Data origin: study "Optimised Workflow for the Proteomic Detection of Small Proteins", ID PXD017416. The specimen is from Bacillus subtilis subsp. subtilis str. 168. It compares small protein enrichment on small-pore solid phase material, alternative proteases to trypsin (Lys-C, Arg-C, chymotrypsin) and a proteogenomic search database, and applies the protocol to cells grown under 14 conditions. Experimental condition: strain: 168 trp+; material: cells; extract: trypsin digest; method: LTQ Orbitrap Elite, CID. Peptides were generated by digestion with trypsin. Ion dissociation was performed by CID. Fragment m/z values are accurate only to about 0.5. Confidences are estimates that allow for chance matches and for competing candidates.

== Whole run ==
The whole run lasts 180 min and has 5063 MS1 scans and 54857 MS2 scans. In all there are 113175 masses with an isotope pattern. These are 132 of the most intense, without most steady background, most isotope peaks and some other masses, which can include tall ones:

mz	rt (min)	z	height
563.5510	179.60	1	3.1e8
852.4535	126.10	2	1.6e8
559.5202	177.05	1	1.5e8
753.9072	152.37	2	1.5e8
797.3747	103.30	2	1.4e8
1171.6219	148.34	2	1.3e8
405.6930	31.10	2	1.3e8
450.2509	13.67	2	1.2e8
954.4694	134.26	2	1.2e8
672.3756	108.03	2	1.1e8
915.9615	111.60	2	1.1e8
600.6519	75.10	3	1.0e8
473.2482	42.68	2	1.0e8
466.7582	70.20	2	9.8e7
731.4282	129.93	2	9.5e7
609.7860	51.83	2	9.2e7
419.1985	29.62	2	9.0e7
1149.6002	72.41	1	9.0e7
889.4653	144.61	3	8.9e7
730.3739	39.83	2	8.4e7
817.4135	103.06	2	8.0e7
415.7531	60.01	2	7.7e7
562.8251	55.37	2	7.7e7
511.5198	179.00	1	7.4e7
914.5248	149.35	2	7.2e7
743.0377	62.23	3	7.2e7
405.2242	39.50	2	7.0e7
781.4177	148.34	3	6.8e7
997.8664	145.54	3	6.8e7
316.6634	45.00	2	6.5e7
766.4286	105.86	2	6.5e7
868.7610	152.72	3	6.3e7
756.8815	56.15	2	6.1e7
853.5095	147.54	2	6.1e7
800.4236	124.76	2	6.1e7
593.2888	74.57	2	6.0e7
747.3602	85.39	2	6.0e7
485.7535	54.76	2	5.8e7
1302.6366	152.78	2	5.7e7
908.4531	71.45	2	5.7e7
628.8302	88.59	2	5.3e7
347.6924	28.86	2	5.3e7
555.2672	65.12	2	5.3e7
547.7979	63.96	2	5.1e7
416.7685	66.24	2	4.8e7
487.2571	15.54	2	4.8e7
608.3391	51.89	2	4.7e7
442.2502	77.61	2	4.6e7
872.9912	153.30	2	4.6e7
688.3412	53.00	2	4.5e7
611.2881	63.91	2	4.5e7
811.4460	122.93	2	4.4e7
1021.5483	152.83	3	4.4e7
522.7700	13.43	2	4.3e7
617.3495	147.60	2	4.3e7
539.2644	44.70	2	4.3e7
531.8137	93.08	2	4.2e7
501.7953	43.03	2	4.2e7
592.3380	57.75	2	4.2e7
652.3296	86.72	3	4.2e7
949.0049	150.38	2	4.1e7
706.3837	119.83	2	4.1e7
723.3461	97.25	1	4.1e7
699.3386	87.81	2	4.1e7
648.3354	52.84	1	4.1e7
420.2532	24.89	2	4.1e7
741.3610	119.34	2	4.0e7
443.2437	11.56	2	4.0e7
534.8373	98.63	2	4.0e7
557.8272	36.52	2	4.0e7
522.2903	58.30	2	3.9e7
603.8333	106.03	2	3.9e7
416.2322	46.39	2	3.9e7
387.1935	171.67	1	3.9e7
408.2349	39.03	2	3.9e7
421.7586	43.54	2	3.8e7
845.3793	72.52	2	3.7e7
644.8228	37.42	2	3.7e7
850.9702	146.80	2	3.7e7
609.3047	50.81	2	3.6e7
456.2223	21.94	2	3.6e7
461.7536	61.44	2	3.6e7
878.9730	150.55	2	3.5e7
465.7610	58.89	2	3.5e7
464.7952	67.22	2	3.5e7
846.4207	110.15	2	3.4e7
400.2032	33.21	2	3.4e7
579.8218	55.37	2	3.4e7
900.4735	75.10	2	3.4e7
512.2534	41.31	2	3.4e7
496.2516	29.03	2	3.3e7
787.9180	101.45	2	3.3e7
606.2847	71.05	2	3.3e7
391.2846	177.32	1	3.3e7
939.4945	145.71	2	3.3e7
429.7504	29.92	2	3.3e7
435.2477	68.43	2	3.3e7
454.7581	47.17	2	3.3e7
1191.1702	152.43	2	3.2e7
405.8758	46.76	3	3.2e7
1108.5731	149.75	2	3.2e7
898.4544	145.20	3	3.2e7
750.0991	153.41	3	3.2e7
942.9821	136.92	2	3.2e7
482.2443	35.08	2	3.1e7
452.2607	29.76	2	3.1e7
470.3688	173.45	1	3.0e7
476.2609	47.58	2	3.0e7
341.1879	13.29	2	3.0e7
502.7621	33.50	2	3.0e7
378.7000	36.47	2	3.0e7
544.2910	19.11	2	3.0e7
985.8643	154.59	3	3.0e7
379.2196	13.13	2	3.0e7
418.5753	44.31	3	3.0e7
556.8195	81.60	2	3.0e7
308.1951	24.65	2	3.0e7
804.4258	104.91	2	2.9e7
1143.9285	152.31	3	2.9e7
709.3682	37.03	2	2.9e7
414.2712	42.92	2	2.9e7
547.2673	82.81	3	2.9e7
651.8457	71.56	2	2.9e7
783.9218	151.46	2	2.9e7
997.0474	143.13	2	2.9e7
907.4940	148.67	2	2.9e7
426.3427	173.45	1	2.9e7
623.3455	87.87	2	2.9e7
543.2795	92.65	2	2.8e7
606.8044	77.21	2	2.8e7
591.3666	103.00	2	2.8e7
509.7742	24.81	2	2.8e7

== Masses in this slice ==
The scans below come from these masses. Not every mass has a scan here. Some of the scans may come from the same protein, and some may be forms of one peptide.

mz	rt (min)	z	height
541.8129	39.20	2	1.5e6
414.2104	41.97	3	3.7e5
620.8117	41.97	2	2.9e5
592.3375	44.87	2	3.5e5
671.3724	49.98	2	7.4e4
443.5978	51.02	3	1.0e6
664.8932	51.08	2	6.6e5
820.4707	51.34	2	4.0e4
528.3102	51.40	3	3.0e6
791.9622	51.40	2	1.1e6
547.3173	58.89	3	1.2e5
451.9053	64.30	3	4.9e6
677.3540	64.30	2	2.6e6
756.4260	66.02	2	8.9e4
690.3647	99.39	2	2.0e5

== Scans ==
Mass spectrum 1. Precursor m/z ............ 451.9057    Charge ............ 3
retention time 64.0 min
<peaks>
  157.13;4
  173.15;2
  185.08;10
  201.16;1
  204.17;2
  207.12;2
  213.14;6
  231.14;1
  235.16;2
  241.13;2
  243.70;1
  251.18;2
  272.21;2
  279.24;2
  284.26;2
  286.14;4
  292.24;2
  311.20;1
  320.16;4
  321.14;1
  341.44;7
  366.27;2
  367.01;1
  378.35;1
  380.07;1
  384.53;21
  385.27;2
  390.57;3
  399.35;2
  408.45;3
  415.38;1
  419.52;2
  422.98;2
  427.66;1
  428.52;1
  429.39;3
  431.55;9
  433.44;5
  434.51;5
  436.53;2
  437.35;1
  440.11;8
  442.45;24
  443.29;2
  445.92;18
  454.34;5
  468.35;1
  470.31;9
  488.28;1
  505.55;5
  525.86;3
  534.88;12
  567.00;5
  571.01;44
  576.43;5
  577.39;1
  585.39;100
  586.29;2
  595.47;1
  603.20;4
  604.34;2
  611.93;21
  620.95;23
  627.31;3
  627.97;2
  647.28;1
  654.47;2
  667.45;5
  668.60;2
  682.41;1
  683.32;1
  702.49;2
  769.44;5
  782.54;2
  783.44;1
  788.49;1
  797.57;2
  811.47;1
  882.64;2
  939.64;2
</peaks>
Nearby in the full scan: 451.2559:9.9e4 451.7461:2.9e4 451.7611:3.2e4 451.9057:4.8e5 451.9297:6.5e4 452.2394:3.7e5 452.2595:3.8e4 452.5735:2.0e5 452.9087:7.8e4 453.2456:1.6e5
Proposed peptides:
- LATEAADDILHGK	high
From: Ribose import binding protein RbsB (rbsB, P36949)
Assigned peaks:
a2: 157.13
b2: 185.08
y2: 204.17
b3: 286.14
parent-H2O^3: 445.92
y4: 454.34
y9^2: 470.31
y10^2: 534.88
y11^2: 585.39
y12-H2O^2: 611.93
y12^2: 620.95

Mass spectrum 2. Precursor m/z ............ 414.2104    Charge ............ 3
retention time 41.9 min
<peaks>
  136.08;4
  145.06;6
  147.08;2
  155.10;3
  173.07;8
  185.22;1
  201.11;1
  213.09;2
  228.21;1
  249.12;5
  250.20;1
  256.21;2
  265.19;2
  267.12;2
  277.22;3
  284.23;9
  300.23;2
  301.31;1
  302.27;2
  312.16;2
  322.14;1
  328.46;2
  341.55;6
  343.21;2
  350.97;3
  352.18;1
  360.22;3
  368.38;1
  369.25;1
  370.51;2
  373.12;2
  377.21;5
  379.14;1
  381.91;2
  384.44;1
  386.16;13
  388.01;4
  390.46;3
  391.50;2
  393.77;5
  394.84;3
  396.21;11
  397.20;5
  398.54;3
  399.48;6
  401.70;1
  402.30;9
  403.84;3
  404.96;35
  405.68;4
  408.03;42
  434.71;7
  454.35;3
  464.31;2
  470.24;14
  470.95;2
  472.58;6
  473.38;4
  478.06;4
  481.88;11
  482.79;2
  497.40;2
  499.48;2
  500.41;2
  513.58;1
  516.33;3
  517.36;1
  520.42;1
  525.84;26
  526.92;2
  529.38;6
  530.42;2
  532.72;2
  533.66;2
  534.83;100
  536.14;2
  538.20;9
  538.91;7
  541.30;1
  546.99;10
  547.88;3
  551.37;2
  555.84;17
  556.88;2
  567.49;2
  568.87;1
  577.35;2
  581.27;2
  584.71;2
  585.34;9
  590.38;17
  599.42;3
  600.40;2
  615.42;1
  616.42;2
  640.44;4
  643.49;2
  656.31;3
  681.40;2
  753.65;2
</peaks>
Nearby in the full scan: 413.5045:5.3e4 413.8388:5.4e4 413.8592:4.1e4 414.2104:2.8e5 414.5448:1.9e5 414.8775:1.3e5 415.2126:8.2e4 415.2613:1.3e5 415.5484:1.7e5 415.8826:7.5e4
Against scan 1, this peptide measures about 113.09 Da lighter. Shared peaks include that scan's y4, y9^2, y10^2 and y11^2. Shifted by that mass: that scan's b3 to 173.07 (b2 here).
Proposed peptides:
- ATEAADDILHGK	high
From: Ribose import binding protein RbsB (rbsB, P36949)
Assigned peaks:
a2: 145.06
y1: 147.08
b2-H2O: 155.10
b2: 173.07
b4: 373.12
parent-H2O^3: 408.03
y4: 454.35
y9^2: 470.24
y10-H2O^2: 525.84
y10^2: 534.83
y5: 567.49
y11^2: 585.34

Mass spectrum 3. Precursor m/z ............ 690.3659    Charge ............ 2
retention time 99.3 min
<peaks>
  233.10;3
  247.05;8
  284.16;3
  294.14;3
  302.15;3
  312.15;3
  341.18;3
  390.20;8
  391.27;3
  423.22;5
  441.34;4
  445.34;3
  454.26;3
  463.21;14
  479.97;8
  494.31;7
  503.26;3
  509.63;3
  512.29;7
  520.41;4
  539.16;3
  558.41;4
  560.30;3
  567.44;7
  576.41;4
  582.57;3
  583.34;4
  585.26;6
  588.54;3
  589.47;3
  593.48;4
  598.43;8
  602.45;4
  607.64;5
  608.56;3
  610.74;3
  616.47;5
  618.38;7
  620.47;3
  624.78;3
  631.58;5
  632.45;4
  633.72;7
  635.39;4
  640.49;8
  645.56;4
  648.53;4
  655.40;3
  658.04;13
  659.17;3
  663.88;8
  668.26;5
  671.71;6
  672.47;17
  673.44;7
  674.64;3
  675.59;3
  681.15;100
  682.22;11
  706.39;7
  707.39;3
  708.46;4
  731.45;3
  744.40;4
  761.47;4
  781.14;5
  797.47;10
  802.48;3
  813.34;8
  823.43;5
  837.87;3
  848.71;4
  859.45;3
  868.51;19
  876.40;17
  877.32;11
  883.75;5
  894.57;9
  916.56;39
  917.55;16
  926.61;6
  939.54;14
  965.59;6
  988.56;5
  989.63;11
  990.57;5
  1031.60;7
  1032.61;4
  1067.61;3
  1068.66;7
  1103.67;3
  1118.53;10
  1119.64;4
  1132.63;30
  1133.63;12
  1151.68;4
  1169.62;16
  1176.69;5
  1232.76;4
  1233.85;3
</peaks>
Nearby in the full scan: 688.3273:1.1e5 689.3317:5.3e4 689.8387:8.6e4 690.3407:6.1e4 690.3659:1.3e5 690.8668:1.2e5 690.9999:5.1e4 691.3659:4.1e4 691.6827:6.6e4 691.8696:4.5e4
Against scan 2, this peptide measures about 139.11 Da heavier. Recurring here: scan 2's y4 and y5. Shifted by that mass: that scan's b2 to 312.15 (b3 here), b4 to 512.29 (b5 here).
Proposed peptides:
- (+26)-LATEAADDILHGK	medium
From: Ribose import binding protein RbsB (rbsB, P36949), if the peptide is right
Assigned peaks:
a3: 284.16
b3-H2O: 294.14
b3: 312.15
y3: 341.18
b4-H2O: 423.22
b4: 441.34
y4: 454.26
b5-H2O: 494.31
b5: 512.29
y5: 567.44
b6: 583.34
parent-H2O^2: 681.15
y7: 797.47
b8: 813.34
y8: 868.51
b9: 926.61
y9: 939.54
y10: 1068.66
y11-H2O: 1151.68
y11: 1169.62
b11: 1176.69

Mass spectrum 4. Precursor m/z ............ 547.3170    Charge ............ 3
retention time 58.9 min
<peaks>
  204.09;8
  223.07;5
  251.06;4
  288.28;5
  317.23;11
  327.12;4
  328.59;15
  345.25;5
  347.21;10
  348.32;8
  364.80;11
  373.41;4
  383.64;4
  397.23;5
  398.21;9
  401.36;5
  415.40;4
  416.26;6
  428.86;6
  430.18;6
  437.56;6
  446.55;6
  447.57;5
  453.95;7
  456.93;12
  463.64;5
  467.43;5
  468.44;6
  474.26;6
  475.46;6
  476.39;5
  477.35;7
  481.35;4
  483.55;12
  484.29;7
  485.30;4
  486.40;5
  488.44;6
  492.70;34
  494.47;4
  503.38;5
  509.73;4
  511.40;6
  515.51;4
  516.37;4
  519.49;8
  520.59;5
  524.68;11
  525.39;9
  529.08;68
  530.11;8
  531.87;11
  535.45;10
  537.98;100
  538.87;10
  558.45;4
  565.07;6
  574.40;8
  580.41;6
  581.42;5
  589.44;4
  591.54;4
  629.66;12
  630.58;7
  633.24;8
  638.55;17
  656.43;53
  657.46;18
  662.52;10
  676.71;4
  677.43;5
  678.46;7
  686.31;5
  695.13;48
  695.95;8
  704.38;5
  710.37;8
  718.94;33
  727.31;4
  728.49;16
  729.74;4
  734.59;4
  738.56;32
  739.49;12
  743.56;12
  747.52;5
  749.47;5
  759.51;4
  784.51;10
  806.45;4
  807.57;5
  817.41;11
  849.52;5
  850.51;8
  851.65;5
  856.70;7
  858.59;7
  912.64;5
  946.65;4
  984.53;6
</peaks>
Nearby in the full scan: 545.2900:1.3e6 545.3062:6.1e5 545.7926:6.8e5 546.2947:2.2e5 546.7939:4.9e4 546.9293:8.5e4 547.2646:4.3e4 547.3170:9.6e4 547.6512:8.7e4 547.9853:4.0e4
Proposed peptides:
- (cam)-KLSATVAQQPELIGK	very low
From: Ribose import binding protein RbsB (rbsB, P36949), if the peptide is right
Assigned peaks:
y2: 204.09
y3: 317.23
b7^2: 364.80
y8^2: 456.93
b9^2 or y9^2: 492.70
b5: 558.45
y6: 656.43
b12^2 or y13-H2O^2: 662.52
b13^2: 718.94
b7: 728.49
b14-H2O^2: 738.56
y7: 784.51
y8: 912.64
b9: 984.53

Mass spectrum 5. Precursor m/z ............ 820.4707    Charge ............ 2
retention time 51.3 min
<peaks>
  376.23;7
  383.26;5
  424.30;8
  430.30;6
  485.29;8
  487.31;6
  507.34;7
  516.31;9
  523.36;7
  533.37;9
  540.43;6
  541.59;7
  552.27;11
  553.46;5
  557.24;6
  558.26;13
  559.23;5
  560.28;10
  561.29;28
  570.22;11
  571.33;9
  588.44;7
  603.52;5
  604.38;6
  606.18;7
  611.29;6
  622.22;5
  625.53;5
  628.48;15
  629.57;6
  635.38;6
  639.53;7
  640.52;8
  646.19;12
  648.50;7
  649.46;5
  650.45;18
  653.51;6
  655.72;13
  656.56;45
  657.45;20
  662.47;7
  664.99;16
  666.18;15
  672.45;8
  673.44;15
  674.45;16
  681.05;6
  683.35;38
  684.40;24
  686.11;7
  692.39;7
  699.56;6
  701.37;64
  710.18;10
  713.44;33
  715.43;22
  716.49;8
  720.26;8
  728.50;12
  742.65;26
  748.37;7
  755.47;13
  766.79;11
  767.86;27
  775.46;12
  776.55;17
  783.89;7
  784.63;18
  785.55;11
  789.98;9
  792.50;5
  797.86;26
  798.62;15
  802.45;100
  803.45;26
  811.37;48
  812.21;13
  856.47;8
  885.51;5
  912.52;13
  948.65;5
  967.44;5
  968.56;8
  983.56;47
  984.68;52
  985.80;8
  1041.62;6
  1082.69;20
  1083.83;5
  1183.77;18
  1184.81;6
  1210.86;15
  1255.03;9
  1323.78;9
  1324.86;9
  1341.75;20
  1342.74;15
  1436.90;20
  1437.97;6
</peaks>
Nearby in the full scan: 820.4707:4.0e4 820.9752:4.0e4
Proposed peptides:
- (cam)-KLSATVAQQPELIGK	low
- K(cam)LSATVAQQPELIGK	very low
From: Ribose import binding protein RbsB (rbsB, P36949), if the peptide is right
Assigned peaks, taking the likeliest candidate:
y4: 430.30
b5-H2O: 540.43
b5: 558.26
b6-NH3: 640.52
y6: 656.56
b7: 728.50
y7: 784.63
y7 13C: 785.55
parent-H2O^2: 811.37
b8: 856.47
y8: 912.52
y9: 983.56
b9: 984.68
b9 13C: 985.80
y10: 1082.69
y10 13C: 1083.83
y11: 1183.77
y11 13C: 1184.81
b11: 1210.86
y12: 1255.03
b12: 1323.78
y13-NH3: 1324.86
y13: 1341.75
y13 13C: 1342.74
b13: 1436.90

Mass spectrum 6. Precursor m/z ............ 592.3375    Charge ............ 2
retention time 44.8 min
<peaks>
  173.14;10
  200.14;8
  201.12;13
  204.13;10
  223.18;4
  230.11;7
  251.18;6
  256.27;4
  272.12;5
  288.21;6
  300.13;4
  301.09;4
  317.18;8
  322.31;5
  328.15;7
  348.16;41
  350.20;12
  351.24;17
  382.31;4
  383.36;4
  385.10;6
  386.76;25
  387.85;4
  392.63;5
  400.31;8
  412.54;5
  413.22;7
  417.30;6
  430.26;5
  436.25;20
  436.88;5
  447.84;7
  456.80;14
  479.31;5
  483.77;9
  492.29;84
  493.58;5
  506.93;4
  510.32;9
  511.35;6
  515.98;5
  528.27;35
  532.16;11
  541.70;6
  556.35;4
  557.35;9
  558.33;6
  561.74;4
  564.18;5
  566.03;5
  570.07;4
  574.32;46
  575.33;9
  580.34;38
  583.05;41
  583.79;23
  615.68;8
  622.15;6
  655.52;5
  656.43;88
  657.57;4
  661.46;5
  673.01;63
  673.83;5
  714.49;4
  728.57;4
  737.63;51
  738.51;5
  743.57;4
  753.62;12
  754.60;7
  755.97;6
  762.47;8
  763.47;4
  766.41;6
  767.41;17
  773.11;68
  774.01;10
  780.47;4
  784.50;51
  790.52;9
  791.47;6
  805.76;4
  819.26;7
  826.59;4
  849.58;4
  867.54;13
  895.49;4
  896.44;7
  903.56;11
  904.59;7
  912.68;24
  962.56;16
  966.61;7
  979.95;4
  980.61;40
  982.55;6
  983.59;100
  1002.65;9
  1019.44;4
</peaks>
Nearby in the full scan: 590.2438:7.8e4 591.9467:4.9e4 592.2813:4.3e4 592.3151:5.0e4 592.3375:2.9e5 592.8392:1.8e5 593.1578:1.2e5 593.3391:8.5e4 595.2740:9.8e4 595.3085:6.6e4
Proposed peptides:
- TVAQQPELIGK	high
From: Ribose import binding protein RbsB (rbsB, P36949)
Assigned peaks:
a2: 173.14
b2: 201.12
y2: 204.13
b3: 272.12
y3: 317.18
b4-H2O: 382.31
b4: 400.31
y4: 430.26
y8^2: 456.80
y9^2: 492.29
b5-H2O: 510.32
b5: 528.27
parent-H2O^2: 583.05
y6: 656.43
y6 13C: 657.57
y7-H2O: 766.41
y7: 784.50
b8-H2O: 849.58
b8: 867.54
y8-NH3: 895.49
y8: 912.68
b9-H2O: 962.56
b9: 980.61
y9: 983.59

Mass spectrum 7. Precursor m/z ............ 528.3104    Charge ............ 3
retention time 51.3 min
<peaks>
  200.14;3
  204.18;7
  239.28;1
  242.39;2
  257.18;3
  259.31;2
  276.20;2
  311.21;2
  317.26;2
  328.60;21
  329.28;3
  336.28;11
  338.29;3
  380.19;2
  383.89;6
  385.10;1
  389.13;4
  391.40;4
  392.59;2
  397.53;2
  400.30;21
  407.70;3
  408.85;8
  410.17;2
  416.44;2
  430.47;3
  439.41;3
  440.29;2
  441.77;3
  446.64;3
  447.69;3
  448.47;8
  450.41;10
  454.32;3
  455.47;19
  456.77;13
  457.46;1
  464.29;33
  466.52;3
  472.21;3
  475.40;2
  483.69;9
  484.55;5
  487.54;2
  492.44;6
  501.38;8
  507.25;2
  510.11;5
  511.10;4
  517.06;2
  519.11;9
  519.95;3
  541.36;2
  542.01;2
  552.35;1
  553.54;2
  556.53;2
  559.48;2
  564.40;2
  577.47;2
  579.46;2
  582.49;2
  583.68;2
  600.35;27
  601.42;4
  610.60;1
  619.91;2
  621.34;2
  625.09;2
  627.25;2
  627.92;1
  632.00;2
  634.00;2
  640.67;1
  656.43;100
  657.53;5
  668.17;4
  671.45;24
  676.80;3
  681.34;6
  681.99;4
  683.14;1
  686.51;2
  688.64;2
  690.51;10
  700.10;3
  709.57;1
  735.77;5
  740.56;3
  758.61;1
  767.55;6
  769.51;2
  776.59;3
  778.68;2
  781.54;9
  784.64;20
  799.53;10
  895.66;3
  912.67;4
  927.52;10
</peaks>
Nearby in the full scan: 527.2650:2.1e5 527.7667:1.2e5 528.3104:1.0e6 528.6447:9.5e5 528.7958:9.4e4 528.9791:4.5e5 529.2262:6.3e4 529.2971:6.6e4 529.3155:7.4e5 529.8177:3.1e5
Relative to scan 6, this peptide measures about 399.25 Da heavier. Recurring here: scan 6's y2, y4, y6, y7, y8, y8^2 and y9^2. Shifted by that mass: scan 6's b2 to 600.35 (b6 here), b4 to 799.53 (b8 here), b5 to 927.52 (b9 here).
Proposed peptides:
- KLSATVAQQPELIGK	high
From: Ribose import binding protein RbsB (rbsB, P36949)
Assigned peaks:
y2: 204.18
b3: 329.28
b7^2: 336.28
b4 or b8^2: 400.30
y4: 430.47
b9-H2O^2: 455.47
y8^2: 456.77
b9^2: 464.29
y9^2: 492.44
b5: 501.38
y5-H2O: 541.36
b11^2: 577.47
b6: 600.35
b6 13C: 601.42
b12^2: 634.00
y6: 656.43
y6 13C: 657.53
b7 or y13^2: 671.45
b13^2: 690.51
b8-H2O: 781.54
y7: 784.64
b8: 799.53
y8: 912.67
b9: 927.52

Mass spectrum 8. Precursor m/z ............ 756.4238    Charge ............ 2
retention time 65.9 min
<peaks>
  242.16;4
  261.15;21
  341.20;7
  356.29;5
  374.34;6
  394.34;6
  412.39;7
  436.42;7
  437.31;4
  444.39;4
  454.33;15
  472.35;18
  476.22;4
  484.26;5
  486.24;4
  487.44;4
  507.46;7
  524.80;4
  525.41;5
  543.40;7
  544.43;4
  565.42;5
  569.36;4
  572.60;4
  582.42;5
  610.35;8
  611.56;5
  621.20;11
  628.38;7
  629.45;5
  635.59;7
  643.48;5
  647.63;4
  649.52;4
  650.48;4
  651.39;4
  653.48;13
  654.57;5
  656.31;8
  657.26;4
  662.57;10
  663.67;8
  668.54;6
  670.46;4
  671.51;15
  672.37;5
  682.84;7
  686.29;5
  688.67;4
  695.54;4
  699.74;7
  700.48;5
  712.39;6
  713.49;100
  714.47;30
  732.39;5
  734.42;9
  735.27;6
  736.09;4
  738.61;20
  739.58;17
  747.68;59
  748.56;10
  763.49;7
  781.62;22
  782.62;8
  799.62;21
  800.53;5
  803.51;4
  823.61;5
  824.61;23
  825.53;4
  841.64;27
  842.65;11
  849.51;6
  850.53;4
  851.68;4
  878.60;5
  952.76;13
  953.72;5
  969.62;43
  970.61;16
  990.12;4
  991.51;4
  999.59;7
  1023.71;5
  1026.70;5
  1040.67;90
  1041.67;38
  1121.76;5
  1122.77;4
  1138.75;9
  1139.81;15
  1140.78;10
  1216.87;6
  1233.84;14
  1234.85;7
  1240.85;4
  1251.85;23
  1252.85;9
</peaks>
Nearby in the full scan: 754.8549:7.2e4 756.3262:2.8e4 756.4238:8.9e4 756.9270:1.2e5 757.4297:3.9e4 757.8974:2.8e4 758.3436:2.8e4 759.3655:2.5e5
Proposed peptides: no peptide assigned

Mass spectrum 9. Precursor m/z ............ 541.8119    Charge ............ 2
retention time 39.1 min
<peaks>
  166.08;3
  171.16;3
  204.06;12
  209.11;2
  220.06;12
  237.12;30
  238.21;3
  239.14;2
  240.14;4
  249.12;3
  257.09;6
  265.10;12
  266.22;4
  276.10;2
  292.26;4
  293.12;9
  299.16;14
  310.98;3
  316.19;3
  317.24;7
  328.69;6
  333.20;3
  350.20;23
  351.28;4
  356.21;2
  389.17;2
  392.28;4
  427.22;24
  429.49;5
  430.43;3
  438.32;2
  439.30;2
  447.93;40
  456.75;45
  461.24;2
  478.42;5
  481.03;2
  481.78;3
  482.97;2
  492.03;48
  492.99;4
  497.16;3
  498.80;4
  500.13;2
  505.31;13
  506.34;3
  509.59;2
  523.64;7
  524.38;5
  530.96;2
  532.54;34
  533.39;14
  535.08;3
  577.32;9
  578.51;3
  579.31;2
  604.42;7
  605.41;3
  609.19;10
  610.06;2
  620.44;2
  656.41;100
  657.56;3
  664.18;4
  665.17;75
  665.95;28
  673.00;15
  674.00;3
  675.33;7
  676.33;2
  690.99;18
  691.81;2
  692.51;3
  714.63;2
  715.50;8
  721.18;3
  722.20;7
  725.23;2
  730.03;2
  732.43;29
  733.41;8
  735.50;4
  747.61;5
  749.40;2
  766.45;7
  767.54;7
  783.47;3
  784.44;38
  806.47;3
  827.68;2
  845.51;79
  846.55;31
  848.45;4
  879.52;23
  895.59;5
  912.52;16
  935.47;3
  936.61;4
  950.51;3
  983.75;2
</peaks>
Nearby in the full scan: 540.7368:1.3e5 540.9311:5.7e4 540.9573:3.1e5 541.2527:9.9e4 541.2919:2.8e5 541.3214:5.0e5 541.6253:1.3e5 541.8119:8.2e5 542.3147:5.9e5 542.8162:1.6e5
Against scan 6, this peptide measures about 101.05 Da lighter. Shared peaks include scan 6's y2, y3, y6, y7, y8 and y8^2. Shifted by that mass: scan 6's b3 to 171.16 (b2 here), b4 to 299.16 (b3 here), b5 to 427.22 (b4 here), b9 to 879.52 (b8 here).
Proposed peptides:
- VAQQPELIGK	high
From: Ribose import binding protein RbsB (rbsB, P36949)
Assigned peaks:
b2: 171.16
y2: 204.06
b3: 299.16
y3: 317.24
b4: 427.22
y8-H2O^2: 447.93
y8^2: 456.75
b5: 524.38
parent-H2O^2: 532.54
y6: 656.41
y6 13C: 657.56
b7-NH3: 749.40
y7: 784.44
b8: 879.52
y8: 912.52
b9: 936.61

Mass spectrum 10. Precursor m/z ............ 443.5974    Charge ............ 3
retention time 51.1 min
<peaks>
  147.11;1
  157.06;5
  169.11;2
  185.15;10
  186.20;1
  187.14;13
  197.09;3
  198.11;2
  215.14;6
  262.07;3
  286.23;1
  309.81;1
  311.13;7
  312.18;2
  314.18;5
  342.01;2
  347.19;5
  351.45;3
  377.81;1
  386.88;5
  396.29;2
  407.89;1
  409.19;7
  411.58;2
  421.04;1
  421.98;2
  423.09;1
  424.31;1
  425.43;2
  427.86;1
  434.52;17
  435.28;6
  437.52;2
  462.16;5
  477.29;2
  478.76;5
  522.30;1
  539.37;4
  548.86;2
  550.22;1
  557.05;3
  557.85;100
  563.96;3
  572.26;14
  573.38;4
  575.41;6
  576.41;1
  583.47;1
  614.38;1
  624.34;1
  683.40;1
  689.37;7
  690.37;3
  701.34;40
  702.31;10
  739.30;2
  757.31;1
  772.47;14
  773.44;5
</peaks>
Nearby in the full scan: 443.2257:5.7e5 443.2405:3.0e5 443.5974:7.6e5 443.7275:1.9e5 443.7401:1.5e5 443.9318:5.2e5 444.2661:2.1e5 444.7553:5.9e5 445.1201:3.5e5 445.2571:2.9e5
Proposed peptides:
- TISAPLKLETQK	fairly high
From: Ribose import binding protein RbsB (rbsB, P36949)
Assigned peaks:
a2 or b4^2: 187.14
b2-H2O: 197.09
b2: 215.14
b9^2: 477.29
y8^2: 478.76
y10^2: 557.85

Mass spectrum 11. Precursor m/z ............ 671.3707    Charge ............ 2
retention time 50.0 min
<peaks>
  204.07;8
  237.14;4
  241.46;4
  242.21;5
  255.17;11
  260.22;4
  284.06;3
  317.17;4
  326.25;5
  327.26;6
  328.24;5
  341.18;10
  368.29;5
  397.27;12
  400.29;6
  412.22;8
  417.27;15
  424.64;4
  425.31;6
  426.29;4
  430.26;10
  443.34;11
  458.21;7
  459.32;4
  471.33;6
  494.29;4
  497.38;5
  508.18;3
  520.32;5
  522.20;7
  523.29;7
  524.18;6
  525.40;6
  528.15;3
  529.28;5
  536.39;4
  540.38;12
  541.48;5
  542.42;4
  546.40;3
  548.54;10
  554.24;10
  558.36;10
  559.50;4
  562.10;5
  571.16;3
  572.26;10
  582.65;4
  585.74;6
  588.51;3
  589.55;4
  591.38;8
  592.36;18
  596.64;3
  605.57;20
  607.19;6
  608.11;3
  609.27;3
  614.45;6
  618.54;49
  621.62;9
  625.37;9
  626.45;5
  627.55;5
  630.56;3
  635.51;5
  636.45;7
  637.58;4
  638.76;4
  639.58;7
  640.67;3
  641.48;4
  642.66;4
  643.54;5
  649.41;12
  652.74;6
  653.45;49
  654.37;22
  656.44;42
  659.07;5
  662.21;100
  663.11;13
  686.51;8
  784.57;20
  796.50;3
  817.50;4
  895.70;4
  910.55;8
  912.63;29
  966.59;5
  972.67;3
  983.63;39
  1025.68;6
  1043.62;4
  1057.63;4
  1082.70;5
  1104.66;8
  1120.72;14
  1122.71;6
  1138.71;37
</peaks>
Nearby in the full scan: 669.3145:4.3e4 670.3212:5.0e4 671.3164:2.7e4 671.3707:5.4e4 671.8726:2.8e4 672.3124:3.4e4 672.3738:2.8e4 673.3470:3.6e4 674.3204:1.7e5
Relative to scan 6, the neutral mass is about 158.07 Da heavier. The peaks in common include scan 6's y6, y7, y8 and y9. Shifted by that mass: that scan's b3 to 430.26 (b5 here), b4 to 558.36 (b6 here), b5 to 686.51 (b7 here), b8 to 1025.68 (b10 here), b9 to 1138.71 (b11 here).
Proposed peptides:
- SATVAQQPELIGK	high
From: Ribose import binding protein RbsB (rbsB, P36949)
Assigned peaks:
b3-H2O: 242.21
b3: 260.22
b4-H2O: 341.18
b5: 430.26
b6-H2O: 540.38
b6: 558.36
y11^2: 592.36
y6: 656.44
parent-H2O^2: 662.21
b7: 686.51
y7: 784.57
y8: 912.63
y9-NH3: 966.59
y9: 983.63
b10: 1025.68
y10: 1082.70
b11-H2O: 1120.72
b11: 1138.71

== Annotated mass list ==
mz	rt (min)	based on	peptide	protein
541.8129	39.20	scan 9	VAQQPELIGK	rbsB
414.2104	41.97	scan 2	ATEAADDILHGK	rbsB
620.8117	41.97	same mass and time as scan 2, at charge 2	ATEAADDILHGK	rbsB
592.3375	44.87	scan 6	TVAQQPELIGK	rbsB
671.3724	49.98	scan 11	SATVAQQPELIGK	rbsB
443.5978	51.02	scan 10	TISAPLKLETQK	rbsB
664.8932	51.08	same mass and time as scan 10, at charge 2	TISAPLKLETQK	rbsB
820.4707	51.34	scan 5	(cam)-KLSATVAQQPELIGK (uncertain)	rbsB, if the peptide is right
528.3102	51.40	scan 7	KLSATVAQQPELIGK	rbsB
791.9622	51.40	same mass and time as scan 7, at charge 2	KLSATVAQQPELIGK	rbsB
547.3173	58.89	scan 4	(cam)-KLSATVAQQPELIGK (only a guess)	rbsB, if the peptide is right
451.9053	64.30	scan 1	LATEAADDILHGK	rbsB
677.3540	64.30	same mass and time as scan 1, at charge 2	LATEAADDILHGK	rbsB
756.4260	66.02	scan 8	no label	-
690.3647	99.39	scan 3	(+26)-LATEAADDILHGK (uncertain)	rbsB, if the peptide is right

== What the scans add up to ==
- Scans 1, 2, 6, 7, 9, 10 and 11: 7 peptides of Ribose import binding protein RbsB (rbsB, P36949). These scans cover residues 262-289 and 294-305 of its 305 residues. Scans 3, 4 and 5 may belong here too.